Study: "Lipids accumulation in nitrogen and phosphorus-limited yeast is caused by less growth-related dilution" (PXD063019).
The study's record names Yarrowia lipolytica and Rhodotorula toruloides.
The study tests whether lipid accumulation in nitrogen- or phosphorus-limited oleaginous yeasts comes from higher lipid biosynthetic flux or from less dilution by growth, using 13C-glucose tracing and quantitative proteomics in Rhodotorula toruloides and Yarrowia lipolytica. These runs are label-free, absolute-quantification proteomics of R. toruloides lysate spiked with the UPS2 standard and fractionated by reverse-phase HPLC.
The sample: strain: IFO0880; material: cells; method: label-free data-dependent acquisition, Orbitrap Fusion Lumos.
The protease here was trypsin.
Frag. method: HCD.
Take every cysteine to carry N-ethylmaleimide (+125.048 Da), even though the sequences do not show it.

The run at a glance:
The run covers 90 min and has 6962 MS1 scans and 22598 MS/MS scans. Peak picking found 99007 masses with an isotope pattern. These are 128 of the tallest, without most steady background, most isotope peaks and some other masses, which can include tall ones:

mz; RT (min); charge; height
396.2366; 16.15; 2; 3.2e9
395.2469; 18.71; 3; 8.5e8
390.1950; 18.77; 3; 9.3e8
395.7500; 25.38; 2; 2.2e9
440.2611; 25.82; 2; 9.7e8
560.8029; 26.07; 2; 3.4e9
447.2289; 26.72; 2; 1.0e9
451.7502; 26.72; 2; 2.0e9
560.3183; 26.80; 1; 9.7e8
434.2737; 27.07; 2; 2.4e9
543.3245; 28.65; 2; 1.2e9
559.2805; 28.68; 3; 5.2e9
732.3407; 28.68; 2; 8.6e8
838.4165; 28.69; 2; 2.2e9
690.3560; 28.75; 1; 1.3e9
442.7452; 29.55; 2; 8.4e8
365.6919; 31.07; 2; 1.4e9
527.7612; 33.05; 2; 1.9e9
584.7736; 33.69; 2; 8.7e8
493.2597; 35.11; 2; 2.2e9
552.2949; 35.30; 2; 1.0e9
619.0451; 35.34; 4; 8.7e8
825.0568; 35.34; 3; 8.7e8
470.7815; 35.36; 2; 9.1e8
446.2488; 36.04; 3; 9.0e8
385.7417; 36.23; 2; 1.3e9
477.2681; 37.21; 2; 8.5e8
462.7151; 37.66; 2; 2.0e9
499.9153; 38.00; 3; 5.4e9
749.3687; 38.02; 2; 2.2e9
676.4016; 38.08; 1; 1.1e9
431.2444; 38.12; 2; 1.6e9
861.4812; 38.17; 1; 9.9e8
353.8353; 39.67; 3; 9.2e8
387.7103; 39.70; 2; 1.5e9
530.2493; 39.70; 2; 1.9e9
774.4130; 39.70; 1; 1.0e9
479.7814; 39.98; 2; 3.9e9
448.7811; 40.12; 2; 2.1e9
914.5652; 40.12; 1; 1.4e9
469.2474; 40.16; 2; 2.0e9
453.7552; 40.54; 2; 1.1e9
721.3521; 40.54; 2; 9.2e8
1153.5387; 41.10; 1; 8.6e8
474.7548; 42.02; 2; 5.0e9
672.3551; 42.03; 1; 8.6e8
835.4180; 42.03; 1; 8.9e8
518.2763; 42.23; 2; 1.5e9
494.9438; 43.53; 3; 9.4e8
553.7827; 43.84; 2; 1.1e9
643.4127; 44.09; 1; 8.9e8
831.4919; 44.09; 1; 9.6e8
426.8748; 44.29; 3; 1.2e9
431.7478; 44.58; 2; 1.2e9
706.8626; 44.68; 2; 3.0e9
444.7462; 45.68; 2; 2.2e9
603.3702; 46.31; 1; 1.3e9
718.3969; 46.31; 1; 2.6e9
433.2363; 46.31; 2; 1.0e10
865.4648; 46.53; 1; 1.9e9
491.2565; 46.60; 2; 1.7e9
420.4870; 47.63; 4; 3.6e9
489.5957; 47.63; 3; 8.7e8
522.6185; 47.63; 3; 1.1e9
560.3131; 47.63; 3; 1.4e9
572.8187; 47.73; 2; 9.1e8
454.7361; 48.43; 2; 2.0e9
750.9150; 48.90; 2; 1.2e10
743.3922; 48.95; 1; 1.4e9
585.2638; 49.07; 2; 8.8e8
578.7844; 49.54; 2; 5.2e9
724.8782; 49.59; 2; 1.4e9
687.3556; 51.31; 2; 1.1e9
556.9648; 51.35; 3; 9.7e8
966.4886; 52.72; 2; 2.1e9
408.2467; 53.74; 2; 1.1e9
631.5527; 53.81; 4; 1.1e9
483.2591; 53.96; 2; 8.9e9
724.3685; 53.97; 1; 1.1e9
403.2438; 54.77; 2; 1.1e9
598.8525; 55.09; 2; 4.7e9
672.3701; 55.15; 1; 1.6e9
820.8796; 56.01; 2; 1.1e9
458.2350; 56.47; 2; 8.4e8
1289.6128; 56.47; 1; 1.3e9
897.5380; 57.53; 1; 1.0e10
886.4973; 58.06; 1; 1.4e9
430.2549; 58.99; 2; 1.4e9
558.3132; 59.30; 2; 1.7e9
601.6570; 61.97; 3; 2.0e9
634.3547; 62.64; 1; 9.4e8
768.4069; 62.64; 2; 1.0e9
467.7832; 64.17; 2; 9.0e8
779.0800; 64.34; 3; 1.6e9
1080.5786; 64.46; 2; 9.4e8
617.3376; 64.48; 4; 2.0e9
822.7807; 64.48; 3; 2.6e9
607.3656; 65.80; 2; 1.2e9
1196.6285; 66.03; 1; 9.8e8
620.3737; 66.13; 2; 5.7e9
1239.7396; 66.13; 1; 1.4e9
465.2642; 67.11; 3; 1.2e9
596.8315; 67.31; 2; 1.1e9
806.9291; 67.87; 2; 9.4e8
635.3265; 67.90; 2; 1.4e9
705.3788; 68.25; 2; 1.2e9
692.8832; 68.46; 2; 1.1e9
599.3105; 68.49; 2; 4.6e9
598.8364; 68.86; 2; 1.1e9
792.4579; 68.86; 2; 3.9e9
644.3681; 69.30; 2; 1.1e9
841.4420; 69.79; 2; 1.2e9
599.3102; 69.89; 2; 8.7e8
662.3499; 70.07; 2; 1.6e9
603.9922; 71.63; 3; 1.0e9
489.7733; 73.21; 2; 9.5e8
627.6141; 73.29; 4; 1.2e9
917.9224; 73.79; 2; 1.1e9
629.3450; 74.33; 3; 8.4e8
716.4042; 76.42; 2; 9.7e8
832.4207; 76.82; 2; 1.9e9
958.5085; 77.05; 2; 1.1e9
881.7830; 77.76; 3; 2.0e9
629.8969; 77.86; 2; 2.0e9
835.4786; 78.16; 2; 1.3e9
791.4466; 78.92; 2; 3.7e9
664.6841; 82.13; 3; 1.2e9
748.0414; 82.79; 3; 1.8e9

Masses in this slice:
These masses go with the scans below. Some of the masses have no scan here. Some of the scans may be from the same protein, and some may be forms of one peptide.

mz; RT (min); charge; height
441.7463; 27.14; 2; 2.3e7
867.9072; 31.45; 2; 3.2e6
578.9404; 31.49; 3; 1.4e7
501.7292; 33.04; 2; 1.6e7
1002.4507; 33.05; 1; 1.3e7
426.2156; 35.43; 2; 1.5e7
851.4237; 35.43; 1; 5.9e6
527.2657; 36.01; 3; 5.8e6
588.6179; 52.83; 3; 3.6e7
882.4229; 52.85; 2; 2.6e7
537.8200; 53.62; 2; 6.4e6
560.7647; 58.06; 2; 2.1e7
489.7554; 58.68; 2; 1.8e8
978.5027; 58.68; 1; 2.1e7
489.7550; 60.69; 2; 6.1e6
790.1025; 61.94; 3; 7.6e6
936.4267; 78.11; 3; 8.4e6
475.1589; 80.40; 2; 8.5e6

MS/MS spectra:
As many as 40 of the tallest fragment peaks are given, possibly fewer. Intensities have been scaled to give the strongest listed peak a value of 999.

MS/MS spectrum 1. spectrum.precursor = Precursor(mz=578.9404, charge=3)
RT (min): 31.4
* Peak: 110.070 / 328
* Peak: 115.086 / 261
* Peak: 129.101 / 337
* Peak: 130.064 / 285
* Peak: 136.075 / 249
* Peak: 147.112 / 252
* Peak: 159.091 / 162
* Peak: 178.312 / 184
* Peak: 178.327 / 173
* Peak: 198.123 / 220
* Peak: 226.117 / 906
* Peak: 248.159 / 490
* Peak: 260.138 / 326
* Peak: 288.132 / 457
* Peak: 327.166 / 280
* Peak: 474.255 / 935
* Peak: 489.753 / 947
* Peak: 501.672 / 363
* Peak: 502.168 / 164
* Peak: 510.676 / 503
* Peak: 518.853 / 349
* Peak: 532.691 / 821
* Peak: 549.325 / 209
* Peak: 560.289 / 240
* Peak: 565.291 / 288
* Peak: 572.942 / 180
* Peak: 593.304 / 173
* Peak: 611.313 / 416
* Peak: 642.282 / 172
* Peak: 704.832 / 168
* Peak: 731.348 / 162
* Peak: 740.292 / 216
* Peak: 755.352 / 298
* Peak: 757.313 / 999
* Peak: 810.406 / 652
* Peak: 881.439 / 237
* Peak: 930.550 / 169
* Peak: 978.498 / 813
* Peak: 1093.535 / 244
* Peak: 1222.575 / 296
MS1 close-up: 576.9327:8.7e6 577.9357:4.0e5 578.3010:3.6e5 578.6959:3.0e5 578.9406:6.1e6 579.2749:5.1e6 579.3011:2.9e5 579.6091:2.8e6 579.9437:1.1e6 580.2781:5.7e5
Call: PQTWEDPAAQHPETK - 0.99
Protein: Inorganic pyrophosphatase (AAT19DRAFT_15879, A0A2T0A5B7)
Annotation: 757.31 b_6, 489.75 y_9^2, 474.26 y_4, 226.12 b_2, 978.50 y_9, 810.41 y_7, 248.16 y_2, 288.13 TW internal, 611.31 y_5, 129.10 y_1-H2O, 110.07 H immonium, 260.14 TW-CO internal, 755.35 y_13^2, 1222.58 y_11, 327.17 b_3, 147.11 y_1, 1093.54 y_10, 881.44 y_8, 198.12 a_2, 740.29 b_6-NH3, 572.94 precursor-H2O^3, 593.30 y_5-H2O, 642.28 b_5, 704.83 y_12^2, 159.09 W immonium

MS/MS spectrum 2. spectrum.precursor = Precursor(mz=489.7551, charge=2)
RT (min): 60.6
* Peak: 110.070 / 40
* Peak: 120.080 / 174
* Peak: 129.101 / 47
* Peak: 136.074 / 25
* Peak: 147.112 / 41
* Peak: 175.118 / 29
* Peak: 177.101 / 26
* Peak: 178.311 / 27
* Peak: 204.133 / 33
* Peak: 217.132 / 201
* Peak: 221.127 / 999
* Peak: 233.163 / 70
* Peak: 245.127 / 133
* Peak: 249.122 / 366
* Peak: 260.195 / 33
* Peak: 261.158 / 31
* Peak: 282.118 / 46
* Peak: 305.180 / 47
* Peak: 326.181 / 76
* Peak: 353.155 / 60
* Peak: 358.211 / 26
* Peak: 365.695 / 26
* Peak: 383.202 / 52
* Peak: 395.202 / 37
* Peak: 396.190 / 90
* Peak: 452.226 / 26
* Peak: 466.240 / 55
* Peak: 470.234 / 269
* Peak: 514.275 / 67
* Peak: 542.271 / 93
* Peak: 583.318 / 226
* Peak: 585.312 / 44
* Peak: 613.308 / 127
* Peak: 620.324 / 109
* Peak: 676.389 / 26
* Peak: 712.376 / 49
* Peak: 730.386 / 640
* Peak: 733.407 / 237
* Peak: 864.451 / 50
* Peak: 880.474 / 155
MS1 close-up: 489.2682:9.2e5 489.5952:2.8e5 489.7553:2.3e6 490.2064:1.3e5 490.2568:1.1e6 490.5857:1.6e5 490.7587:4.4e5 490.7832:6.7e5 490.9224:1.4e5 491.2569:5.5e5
Call: TFFISGHAV - 0.99
Protein: Inorganic pyrophosphatase (AAT19DRAFT_15879, A0A2T0A5B7)
Annotation: 221.13 a_2, 730.39 y_7, 249.12 b_2, 470.23 y_5, 583.32 y_6, 120.08 F immonium, 396.19 b_3, 326.18 y_3, 233.16 FI-CO internal, 353.16 SGHA internal, 383.20 y_4, 712.38 y_7-H2O, 282.12 SGH internal, 110.07 H immonium, 395.20 ISGH internal, 261.16 FI internal, 365.70 y_7^2, 452.23 y_5-H2O

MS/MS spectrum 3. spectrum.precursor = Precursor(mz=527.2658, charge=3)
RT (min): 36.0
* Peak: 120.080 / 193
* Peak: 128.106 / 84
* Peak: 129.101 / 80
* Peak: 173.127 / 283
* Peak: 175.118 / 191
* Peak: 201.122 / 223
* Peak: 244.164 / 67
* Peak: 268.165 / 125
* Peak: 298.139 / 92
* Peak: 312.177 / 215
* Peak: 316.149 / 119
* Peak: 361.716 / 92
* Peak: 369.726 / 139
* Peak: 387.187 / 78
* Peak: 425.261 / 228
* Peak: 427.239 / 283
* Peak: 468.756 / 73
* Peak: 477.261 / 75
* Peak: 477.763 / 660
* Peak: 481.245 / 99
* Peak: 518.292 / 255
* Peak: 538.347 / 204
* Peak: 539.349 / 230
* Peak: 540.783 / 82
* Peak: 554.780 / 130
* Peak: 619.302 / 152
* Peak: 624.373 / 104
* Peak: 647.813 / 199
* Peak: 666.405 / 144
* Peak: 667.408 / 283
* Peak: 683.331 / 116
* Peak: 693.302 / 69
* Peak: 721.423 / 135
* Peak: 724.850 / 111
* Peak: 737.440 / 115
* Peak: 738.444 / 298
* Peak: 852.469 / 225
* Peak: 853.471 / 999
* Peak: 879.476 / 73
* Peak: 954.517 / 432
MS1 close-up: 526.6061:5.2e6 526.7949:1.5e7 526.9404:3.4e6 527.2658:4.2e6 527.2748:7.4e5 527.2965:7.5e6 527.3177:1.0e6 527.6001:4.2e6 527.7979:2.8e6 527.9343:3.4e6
Call: not identified

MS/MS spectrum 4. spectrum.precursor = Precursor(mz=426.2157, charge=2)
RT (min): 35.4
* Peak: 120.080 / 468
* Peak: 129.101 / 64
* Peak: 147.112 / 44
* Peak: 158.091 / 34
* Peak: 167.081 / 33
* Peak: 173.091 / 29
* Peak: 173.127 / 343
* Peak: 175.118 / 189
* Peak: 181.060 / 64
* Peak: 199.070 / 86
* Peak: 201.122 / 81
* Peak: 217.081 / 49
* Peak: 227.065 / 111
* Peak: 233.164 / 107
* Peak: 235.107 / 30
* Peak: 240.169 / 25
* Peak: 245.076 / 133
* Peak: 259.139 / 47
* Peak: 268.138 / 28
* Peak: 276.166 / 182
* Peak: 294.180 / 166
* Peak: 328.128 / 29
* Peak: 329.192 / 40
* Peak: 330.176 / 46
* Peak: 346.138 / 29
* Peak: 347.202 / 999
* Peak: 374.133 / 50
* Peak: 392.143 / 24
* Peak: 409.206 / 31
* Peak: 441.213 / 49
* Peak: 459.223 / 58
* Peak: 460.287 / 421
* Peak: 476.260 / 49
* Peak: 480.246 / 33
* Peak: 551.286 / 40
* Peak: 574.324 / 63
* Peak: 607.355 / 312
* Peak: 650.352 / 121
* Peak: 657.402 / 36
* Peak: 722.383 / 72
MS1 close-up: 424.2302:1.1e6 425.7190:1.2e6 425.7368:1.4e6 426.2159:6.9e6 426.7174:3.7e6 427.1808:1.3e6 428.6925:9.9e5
Call: EDFIATR - 0.99
Protein: Pol II transcription elongation factor (FGENESH: predicted gene_2.220, A0A0K3C9I1)
Annotation: 347.20 y_3, 120.08 F immonium, 460.29 y_4, 607.36 y_5, 175.12 y_1, 276.17 y_2, 245.08 b_2, 227.07 b_2-H2O, 722.38 y_6, 374.13 b_3-H2O, 217.08 a_2, 259.14 y_2-NH3, 330.18 y_3-NH3, 329.19 y_3-H2O, 158.09 y_1-NH3, 173.09 AT internal, 392.14 b_3

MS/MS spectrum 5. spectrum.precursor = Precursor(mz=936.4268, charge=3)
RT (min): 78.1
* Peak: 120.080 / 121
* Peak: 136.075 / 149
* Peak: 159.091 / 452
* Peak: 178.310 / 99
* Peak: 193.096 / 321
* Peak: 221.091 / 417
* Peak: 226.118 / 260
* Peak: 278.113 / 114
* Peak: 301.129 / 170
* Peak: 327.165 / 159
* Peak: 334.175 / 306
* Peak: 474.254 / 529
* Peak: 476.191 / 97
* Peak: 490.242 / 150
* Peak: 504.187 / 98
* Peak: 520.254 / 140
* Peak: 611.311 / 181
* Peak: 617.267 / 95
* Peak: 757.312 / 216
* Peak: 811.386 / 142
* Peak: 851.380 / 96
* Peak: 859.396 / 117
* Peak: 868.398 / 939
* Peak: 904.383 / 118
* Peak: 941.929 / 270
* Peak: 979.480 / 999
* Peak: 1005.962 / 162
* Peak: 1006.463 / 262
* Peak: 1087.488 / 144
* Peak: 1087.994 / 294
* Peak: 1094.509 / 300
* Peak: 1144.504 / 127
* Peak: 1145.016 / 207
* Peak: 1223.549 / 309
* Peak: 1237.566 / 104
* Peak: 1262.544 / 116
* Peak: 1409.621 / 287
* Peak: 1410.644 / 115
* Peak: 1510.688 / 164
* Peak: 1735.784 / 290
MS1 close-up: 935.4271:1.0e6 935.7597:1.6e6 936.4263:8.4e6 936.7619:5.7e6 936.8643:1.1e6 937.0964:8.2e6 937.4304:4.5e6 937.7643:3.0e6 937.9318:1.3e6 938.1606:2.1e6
Call: GYIWNYGAFPQTWEDPAAQ(deam)HPETK - 0.95
Protein: Inorganic pyrophosphatase (AAT19DRAFT_15879, A0A2T0A5B7)
Annotation: 979.48 y_9, 868.40 y_15^2, 474.25 y_4, 159.09 W immonium, 221.09 b_2, 193.10 a_2, 1223.55 y_11, 334.18 b_3, 1094.51 y_10, 1087.99 y_19^2 isotope, 1735.78 y_15, 1409.62 y_12, 941.93 y_16^2, 1006.46 y_18^2 isotope, 226.12 PQ internal, 757.31 PQTWED internal, 611.31 y_5, 301.13 WN internal, 1510.69 y_13, 1005.96 y_18^2, 327.17 PQT internal, 490.24 y_9^2, 136.08 Y immonium, 1087.49 y_19^2, 811.39 y_7, 520.25 b_4, 1144.50 y_20^2, 120.08 F immonium, 859.40 y_15-H2O^2, 278.11 NY internal, 1237.57 y_21^2, 617.27 b_5-NH3

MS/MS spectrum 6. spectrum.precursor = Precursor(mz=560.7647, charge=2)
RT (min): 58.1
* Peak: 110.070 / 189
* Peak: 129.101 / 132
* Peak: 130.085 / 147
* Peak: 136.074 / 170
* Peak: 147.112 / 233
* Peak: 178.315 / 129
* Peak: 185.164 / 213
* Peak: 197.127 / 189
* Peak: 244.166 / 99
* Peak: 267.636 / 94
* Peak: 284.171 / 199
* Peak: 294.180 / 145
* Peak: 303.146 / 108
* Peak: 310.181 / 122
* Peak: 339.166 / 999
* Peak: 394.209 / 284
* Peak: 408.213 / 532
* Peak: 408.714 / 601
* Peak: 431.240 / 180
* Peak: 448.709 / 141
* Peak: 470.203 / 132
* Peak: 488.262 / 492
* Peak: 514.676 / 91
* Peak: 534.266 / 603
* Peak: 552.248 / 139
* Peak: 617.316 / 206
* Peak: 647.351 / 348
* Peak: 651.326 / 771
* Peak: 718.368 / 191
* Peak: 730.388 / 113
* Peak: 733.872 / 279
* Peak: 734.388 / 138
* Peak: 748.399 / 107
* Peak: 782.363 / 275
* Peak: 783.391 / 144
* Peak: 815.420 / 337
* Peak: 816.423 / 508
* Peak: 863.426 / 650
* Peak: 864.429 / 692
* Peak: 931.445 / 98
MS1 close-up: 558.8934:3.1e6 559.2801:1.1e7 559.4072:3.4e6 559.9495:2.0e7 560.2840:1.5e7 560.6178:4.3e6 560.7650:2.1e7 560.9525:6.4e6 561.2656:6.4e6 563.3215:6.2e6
Call: (pyro)-QLNMYGFHK - 0.99
Protein: FGENESH: predicted gene_10.100 protein (FGENESH: predicted gene_10.100, A0A0K3CL37)
Annotation: 339.17 b_3, 651.33 y_5, 488.26 y_4, 782.36 y_6, 147.11 y_1, 284.17 y_2, 197.13 a_2, 110.07 H immonium, 431.24 y_3, 136.07 Y immonium, 130.09 y_1-NH3, 448.71 y_7^2, 552.25 precursor-NH3^2, 129.10 y_1-H2O, 470.20 b_4

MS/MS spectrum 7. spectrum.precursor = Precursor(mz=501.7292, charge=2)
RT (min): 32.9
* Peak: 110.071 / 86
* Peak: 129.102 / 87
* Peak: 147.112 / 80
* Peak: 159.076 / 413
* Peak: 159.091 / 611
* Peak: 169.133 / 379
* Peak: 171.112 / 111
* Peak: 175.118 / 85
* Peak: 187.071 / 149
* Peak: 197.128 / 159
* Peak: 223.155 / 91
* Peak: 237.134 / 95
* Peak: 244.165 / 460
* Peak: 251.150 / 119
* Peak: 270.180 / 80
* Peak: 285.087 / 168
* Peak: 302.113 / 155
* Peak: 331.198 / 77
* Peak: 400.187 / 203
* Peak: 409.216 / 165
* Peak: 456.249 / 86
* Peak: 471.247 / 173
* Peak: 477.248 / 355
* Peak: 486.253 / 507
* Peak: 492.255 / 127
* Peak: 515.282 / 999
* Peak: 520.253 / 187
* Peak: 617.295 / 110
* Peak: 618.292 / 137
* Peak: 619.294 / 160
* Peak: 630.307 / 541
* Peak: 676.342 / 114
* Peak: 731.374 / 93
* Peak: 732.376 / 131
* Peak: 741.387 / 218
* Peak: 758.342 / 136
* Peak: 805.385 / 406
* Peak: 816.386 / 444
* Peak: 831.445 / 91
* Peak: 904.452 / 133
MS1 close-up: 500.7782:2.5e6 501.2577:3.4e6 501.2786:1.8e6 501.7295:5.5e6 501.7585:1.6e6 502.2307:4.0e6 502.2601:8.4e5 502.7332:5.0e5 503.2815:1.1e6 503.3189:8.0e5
Call: DAWDPSSPK - 0.99
Protein: BY PROTMAP: gi|472584521|gb|EMS22107.1| nucleoporin Nup44 [Rhodosporidium toruloides NP11] gi|647399372|emb|CDR43998.1| RHTO0S08e09142g1_1 [Rhodosporidium toruloides] (FGENESH: predicted gene_5.621, A0A0K3CFB3)
Annotation: 515.28 y_5, 159.09 W immonium, 630.31 y_6, 244.17 y_2, 816.39 y_7, 159.08 a_2, 400.19 y_7-NH3^2, 302.11 WD internal, 187.07 b_2, 129.10 y_1-H2O, 147.11 y_1, 331.20 y_3

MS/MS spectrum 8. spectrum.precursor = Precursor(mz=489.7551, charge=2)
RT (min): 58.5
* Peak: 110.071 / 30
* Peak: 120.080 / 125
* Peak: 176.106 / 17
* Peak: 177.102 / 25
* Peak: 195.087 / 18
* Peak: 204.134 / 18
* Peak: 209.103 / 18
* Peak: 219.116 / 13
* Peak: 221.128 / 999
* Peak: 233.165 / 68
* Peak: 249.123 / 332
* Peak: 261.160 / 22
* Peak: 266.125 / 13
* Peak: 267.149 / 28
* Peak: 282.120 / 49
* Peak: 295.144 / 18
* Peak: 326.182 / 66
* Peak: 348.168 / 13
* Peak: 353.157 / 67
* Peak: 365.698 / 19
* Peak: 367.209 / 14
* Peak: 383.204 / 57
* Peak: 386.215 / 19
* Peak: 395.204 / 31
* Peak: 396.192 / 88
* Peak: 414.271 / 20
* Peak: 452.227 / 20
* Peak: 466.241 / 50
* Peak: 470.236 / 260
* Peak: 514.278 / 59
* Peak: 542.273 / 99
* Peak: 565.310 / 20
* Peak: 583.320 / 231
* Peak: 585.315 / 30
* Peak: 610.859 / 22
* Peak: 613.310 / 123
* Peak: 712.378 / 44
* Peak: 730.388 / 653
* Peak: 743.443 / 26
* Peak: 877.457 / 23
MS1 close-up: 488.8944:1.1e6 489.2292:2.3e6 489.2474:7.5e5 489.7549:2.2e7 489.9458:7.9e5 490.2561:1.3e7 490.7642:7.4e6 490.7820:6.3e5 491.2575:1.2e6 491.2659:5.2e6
The same precursor as scan 2, but 2 min earlier. Shared peaks include that scan's b_2, b_3, y_3, y_4, y_5, y_6, y_7 and y_7^2.
Call: TFFISGHAV - 0.99
Protein: Inorganic pyrophosphatase (AAT19DRAFT_15879, A0A2T0A5B7)
Annotation: 221.13 a_2, 730.39 y_7, 249.12 b_2, 470.24 y_5, 583.32 y_6, 120.08 F immonium, 396.19 b_3, 233.17 FI-CO internal, 353.16 SGHA internal, 326.18 y_3, 383.20 y_4, 282.12 SGH internal, 712.38 y_7-H2O, 395.20 ISGH internal, 110.07 H immonium, 267.15 FF-CO internal, 877.46 y_8, 261.16 FI internal, 452.23 y_5-H2O, 565.31 y_6-H2O, 365.70 y_7^2, 209.10 HA internal, 195.09 GH internal, 295.14 FF internal, 266.13 GHA internal

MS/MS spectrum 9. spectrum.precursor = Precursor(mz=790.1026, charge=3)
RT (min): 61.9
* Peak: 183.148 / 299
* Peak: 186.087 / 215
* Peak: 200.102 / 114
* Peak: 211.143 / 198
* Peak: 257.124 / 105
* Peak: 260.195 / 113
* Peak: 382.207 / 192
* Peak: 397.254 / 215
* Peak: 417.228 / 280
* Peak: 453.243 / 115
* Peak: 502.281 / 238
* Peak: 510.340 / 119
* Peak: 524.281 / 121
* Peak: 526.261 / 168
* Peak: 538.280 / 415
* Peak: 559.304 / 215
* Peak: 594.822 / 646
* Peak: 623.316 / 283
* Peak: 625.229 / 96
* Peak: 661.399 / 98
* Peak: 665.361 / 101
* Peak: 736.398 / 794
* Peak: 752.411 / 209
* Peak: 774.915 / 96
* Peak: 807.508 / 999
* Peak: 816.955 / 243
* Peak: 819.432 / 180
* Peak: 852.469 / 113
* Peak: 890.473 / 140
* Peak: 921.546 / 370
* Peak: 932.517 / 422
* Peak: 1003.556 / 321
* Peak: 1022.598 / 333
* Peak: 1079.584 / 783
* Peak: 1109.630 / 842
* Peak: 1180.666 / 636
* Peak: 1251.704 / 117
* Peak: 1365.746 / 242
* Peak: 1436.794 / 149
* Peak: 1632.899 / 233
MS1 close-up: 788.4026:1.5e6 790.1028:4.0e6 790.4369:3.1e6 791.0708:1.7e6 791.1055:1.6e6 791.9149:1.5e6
Call: LPPNATAAPVANAASTNPSLLHLK - 0.98
Protein: FGENESH: predicted gene_7.530 protein (FGENESH: predicted gene_7.530, A0A0K3CF11)
Annotation: 807.51 y_7, 1109.63 y_10, 736.40 b_8, 1079.58 y_22^2, 1180.67 y_11, 932.52 b_10, 921.55 y_8, 1022.60 y_9, 1003.56 b_11, 183.15 a_2, 816.96 y_16^2, 1365.75 y_13, 1632.90 y_16, 186.09 NA internal, 397.25 y_3, 752.41 y_23^3, 211.14 b_2, 382.21 PVAN internal, 526.26 PNATAA internal, 1436.79 y_14, 524.28 PVANAA internal, 510.34 y_4, 1251.70 y_12, 453.24 PVANA internal, 260.20 y_2, 852.47 y_17^2, 257.12 ANA internal, 665.36 b_7, 661.40 PSLLHL internal

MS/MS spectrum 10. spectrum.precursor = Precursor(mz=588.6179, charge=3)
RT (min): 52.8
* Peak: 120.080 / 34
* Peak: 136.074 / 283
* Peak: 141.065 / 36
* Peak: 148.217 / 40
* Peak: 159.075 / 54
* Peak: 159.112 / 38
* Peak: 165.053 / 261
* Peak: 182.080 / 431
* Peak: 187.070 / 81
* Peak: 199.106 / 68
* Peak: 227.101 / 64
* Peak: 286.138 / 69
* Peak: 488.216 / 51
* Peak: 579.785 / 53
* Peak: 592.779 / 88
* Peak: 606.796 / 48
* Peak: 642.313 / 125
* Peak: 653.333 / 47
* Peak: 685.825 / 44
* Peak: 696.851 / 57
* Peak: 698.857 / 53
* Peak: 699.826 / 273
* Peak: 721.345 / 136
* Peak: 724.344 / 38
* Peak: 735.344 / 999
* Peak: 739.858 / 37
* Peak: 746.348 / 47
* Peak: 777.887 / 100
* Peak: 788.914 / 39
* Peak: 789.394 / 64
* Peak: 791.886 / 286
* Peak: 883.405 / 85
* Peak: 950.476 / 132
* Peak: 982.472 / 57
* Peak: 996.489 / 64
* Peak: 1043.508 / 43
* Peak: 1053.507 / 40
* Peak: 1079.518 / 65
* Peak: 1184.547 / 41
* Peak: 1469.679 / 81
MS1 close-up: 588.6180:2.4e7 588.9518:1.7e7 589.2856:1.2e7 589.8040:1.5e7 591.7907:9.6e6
Call: GEVMAVHYRPEEAIY - 0.99
Protein: Arp2/3 complex 34 kDa subunit (FGENESH: predicted gene_15.254, A0A0K3CQY0)
Annotation: 735.34 b_13^2, 182.08 y_1, 791.89 b_14^2, 136.07 Y immonium, 699.83 b_12^2, 721.35 y_6, 187.07 b_2, 1469.68 b_13, 286.14 b_3, 199.11 PE-CO internal, 227.10 PE internal, 789.39 y_13^2, 159.08 a_2, 488.22 b_5, 1043.51 b_9, 724.34 b_7, 739.86 y_12^2

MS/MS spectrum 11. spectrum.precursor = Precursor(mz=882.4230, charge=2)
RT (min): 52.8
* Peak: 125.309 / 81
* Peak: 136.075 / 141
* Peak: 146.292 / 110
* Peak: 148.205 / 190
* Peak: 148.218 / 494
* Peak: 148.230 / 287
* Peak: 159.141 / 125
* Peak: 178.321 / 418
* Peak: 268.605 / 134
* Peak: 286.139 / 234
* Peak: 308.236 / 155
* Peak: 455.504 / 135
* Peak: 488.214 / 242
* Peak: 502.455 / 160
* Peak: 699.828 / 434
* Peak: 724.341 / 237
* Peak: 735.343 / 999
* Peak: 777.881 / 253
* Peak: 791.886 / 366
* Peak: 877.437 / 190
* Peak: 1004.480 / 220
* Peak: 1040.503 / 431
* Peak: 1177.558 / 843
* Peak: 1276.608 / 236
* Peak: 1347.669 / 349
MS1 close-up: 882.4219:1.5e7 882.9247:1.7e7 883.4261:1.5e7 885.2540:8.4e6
Same neutral mass as scan 10, at another charge and at about the same time. The peaks in common include that scan's b_3, b_5, b_7, b_12^2, b_13^2 and b_14^2.
Call: GEVMAVHYRPEEAIY - 0.99
Protein: Arp2/3 complex 34 kDa subunit (FGENESH: predicted gene_15.254, A0A0K3CQY0)
Annotation: 735.34 b_13^2, 1177.56 y_9, 699.83 b_12^2, 1040.50 y_8, 791.89 b_14^2, 1347.67 y_11, 488.21 b_5, 724.34 b_7, 286.14 b_3, 877.44 y_7, 136.08 Y immonium

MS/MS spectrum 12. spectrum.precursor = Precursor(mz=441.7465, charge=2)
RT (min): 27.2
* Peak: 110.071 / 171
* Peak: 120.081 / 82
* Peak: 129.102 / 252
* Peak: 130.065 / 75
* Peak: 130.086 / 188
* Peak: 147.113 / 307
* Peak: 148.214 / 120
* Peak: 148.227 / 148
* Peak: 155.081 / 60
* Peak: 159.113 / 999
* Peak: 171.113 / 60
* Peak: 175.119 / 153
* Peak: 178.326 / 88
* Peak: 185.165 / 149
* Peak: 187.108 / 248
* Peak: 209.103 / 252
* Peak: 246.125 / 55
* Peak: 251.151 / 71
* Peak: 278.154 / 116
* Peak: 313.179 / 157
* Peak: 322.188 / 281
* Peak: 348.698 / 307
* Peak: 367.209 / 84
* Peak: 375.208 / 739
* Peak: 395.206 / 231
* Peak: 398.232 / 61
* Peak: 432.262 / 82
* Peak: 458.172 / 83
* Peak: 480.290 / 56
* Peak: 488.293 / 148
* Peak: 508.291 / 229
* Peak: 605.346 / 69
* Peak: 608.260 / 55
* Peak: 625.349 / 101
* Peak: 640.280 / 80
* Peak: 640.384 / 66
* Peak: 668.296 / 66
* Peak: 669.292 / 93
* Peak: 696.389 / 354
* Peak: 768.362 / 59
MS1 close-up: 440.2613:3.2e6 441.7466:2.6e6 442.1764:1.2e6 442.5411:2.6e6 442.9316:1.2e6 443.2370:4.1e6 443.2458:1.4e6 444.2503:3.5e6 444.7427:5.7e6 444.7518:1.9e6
Call: SVAHIPMK - 0.99
Protein: Cleft lip and palate associated transmembrane protein (FGENESH: predicted gene_12.90, A0A0K3CK40)
Annotation: 159.11 a_2, 375.21 y_3, 696.39 y_6, 147.11 y_1, 348.70 y_6^2, 322.19 AHI internal, 129.10 y_1-H2O, 209.10 AH internal, 187.11 b_2, 395.21 b_4, 508.29 b_5, 130.09 y_1-NH3, 110.07 H immonium, 313.18 y_5^2, 488.29 y_4, 278.15 y_2, 625.35 y_5, 367.21 a_4, 251.15 HI internal, 605.35 b_6, 398.23 y_7^2, 171.11 VA internal

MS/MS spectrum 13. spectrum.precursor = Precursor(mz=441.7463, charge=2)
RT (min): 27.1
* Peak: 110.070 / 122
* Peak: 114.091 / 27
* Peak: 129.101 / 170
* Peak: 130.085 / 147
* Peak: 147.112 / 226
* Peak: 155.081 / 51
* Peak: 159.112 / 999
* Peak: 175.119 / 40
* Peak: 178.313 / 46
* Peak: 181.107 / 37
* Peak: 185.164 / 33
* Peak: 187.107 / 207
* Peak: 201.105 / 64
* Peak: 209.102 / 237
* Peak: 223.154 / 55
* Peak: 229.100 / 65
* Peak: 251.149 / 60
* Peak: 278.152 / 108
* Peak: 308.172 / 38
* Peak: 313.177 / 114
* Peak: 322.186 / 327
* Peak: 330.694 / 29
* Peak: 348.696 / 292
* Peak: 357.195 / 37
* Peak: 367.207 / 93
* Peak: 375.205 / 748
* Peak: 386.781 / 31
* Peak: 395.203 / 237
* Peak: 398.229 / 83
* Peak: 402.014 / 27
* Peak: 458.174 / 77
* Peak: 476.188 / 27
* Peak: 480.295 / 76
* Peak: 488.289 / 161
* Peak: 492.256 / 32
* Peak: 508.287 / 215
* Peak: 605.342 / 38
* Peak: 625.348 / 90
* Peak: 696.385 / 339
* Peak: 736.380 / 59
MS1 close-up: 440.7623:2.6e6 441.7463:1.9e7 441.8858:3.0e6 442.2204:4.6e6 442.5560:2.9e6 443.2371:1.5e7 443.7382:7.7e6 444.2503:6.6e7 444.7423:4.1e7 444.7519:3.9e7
Same precursor as scan 12 and at about the same time. Shared peaks include scan 12's y_2, y_3, y_4, y_5, y_5^2, y_6, y_6^2 and y_7^2.
Call: SVAHIPMK - 0.99
Protein: Cleft lip and palate associated transmembrane protein (FGENESH: predicted gene_12.90, A0A0K3CK40)
Annotation: 159.11 a_2, 375.21 y_3, 696.39 y_6, 322.19 AHI internal, 348.70 y_6^2, 395.20 b_4, 209.10 AH internal, 147.11 y_1, 508.29 b_5, 187.11 b_2, 129.10 y_1-H2O, 488.29 y_4, 130.09 y_1-NH3, 110.07 H immonium, 313.18 y_5^2, 278.15 y_2, 367.21 a_4, 625.35 y_5, 398.23 y_7^2, 480.30 a_5, 229.10 PM internal, 201.11 PM-CO internal, 251.15 HI internal, 736.38 b_7, 223.15 HI-CO internal, 605.34 b_6, 308.17 VAH internal, 357.20 y_3-H2O, 181.11 AH-CO internal

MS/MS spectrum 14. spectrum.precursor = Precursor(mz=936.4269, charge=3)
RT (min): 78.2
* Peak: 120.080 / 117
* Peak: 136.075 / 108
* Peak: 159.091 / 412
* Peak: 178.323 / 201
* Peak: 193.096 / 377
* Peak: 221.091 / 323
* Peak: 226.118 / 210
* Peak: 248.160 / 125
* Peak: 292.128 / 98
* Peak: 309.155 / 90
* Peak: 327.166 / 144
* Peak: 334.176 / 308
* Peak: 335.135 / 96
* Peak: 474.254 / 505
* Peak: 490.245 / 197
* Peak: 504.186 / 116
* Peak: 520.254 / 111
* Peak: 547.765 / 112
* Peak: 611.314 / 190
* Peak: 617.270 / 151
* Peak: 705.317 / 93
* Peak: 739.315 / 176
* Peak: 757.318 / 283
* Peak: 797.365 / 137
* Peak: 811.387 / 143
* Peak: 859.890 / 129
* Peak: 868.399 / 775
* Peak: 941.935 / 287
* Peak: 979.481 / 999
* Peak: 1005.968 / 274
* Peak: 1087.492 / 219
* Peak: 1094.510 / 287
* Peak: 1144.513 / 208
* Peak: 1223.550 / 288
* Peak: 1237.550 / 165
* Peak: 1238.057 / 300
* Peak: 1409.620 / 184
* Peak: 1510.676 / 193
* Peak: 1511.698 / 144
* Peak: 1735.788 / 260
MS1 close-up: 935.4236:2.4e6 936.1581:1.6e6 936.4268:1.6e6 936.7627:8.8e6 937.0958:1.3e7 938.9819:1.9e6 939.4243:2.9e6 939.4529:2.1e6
The same precursor as scan 5 and at about the same time. The peaks in common include that scan's y_13, y_15, y_15^2, y_16^2, y_18^2, y_19^2, y_20^2 and y_21^2.
Call: GYIWNYGAFPQTWEDPAAQ(deam)HPETK - 0.95
Protein: Inorganic pyrophosphatase (AAT19DRAFT_15879, A0A2T0A5B7)
Annotation: 979.48 y_9, 868.40 y_15^2, 474.25 y_4, 159.09 W immonium, 193.10 a_2, 221.09 b_2, 334.18 b_3, 1238.06 y_21^2 isotope, 1223.55 y_11, 941.94 y_16^2, 1094.51 y_10, 757.32 PQTWED internal, 1005.97 y_18^2, 1735.79 y_15, 1087.49 y_19^2, 226.12 PQ internal, 1144.51 y_20^2, 490.25 y_9^2, 1510.68 y_13, 611.31 y_5, 1409.62 y_12, 1237.55 y_21^2, 617.27 b_5-NH3, 327.17 PQT internal, 811.39 y_7, 797.37 b_6, 859.89 y_15-NH3^2, 248.16 y_2, 120.08 F immonium, 520.25 b_4, 136.08 Y immonium, 292.13 YGA internal, 335.14 NYG internal, 705.32 y_12^2, 309.16 PQT-H2O internal

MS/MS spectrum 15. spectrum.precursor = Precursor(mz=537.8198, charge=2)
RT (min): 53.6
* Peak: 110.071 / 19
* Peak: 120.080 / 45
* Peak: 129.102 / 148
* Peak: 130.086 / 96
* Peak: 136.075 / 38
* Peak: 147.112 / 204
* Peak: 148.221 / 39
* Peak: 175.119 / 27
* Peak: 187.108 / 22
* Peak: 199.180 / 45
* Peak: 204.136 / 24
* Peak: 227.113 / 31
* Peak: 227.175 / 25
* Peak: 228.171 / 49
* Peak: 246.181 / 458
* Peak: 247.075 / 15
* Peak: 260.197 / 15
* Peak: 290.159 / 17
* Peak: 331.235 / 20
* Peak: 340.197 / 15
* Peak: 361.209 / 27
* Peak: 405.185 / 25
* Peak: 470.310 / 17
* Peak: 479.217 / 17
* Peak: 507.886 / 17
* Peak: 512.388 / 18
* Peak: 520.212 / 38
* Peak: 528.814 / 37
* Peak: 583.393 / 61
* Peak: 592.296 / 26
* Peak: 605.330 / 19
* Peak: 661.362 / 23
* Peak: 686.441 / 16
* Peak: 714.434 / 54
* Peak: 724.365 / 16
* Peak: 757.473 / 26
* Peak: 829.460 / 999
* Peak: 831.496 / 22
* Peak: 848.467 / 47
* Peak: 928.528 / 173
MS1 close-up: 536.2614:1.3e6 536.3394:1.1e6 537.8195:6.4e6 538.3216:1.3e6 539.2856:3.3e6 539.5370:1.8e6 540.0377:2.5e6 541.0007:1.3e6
Call: SRLLLMDVK - 0.99
Protein: FGENESH: predicted gene_10.100 protein (FGENESH: predicted gene_10.100, A0A0K3CL37)
Annotation: 829.46 b_7, 246.18 y_2, 147.11 y_1, 928.53 b_8, 129.10 y_1-H2O, 130.09 y_1-NH3, 583.39 b_5, 714.43 b_6, 228.17 y_2-H2O, 199.18 LL-CO internal, 528.81 precursor-H2O^2, 227.11 b_2-NH3, 361.21 y_3, 227.18 LL internal, 831.50 y_7, 605.33 y_5, 470.31 b_4, 686.44 a_6, 340.20 b_3-NH3, 247.08 MD internal

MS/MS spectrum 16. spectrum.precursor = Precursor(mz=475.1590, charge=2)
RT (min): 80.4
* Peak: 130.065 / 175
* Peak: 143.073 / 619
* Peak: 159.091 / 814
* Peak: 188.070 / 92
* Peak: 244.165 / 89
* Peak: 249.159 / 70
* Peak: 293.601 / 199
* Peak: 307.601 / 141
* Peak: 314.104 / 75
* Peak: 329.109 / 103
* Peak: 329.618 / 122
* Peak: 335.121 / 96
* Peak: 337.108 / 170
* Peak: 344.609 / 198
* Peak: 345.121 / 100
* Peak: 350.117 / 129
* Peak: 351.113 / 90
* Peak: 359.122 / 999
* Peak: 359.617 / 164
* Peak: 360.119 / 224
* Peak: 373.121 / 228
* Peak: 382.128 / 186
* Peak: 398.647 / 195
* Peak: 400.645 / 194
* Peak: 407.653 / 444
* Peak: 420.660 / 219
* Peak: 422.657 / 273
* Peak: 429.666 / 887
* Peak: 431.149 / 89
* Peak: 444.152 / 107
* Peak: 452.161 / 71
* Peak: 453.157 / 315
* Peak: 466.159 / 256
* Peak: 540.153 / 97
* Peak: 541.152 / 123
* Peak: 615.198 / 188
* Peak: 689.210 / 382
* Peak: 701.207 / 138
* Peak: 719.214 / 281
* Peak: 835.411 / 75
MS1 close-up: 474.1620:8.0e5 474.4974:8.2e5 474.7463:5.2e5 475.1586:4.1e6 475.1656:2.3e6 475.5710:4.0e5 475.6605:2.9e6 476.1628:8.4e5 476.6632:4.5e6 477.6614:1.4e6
Call: unassigned

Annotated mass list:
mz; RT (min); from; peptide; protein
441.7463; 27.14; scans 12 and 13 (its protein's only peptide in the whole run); SVAHIPMK; Cleft lip and palate associated transmembrane protein (A0A0K3CK40) (rests on one peptide)
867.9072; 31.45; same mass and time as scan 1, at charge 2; PQTWEDPAAQHPETK; Inorganic pyrophosphatase (A0A2T0A5B7)
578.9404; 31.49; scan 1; PQTWEDPAAQHPETK; Inorganic pyrophosphatase (A0A2T0A5B7)
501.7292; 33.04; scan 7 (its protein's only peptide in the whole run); DAWDPSSPK; BY PROTMAP: gi|472584521|gb|EMS22107.1| nucleoporin Nup44 [Rhodosporidium toruloides NP11] gi|647399372|emb|CDR43998.1| RHTO0S08e09142g1_1 [Rhodosporidium toruloides] (A0A0K3CFB3) (rests on one peptide)
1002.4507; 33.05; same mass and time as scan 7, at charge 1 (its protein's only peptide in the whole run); DAWDPSSPK; BY PROTMAP: gi|472584521|gb|EMS22107.1| nucleoporin Nup44 [Rhodosporidium toruloides NP11] gi|647399372|emb|CDR43998.1| RHTO0S08e09142g1_1 [Rhodosporidium toruloides] (A0A0K3CFB3) (rests on one peptide)
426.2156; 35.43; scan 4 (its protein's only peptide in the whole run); EDFIATR; Pol II transcription elongation factor (A0A0K3C9I1) (rests on one peptide)
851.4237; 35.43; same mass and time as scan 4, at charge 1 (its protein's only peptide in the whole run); EDFIATR; Pol II transcription elongation factor (A0A0K3C9I1) (rests on one peptide)
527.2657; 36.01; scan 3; unknown; -
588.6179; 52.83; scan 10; GEVMAVHYRPEEAIY; Arp2/3 complex 34 kDa subunit (A0A0K3CQY0)
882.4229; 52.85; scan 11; GEVMAVHYRPEEAIY; Arp2/3 complex 34 kDa subunit (A0A0K3CQY0)
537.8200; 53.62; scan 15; SRLLLMDVK; FGENESH: predicted gene_10.100 protein (A0A0K3CL37)
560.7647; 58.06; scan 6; (pyro)-QLNMYGFHK; FGENESH: predicted gene_10.100 protein (A0A0K3CL37)
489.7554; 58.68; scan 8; TFFISGHAV; Inorganic pyrophosphatase (A0A2T0A5B7)
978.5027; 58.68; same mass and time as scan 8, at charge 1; TFFISGHAV; Inorganic pyrophosphatase (A0A2T0A5B7)
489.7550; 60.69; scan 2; TFFISGHAV; Inorganic pyrophosphatase (A0A2T0A5B7)
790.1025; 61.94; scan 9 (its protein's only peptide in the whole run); LPPNATAAPVANAASTNPSLLHLK; FGENESH: predicted gene_7.530 protein (A0A0K3CF11) (rests on one peptide)
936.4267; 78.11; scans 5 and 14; GYIWNYGAFPQTWEDPAAQ(deam)HPETK; Inorganic pyrophosphatase (A0A2T0A5B7)
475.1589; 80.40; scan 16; unknown; -

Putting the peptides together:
- Scans 1, 2, 5, 8 and 14: 3 peptides of Inorganic pyrophosphatase (AAT19DRAFT_15879, A0A2T0A5B7). These scans cover residues 89-112 and 278-286 of its 286 residues.
- Scans 6 and 15: 2 peptides of FGENESH: predicted gene_10.100 protein (FGENESH: predicted gene_10.100, A0A0K3CL37). These scans cover residues 110-118 and 290-298 of its 730 residues.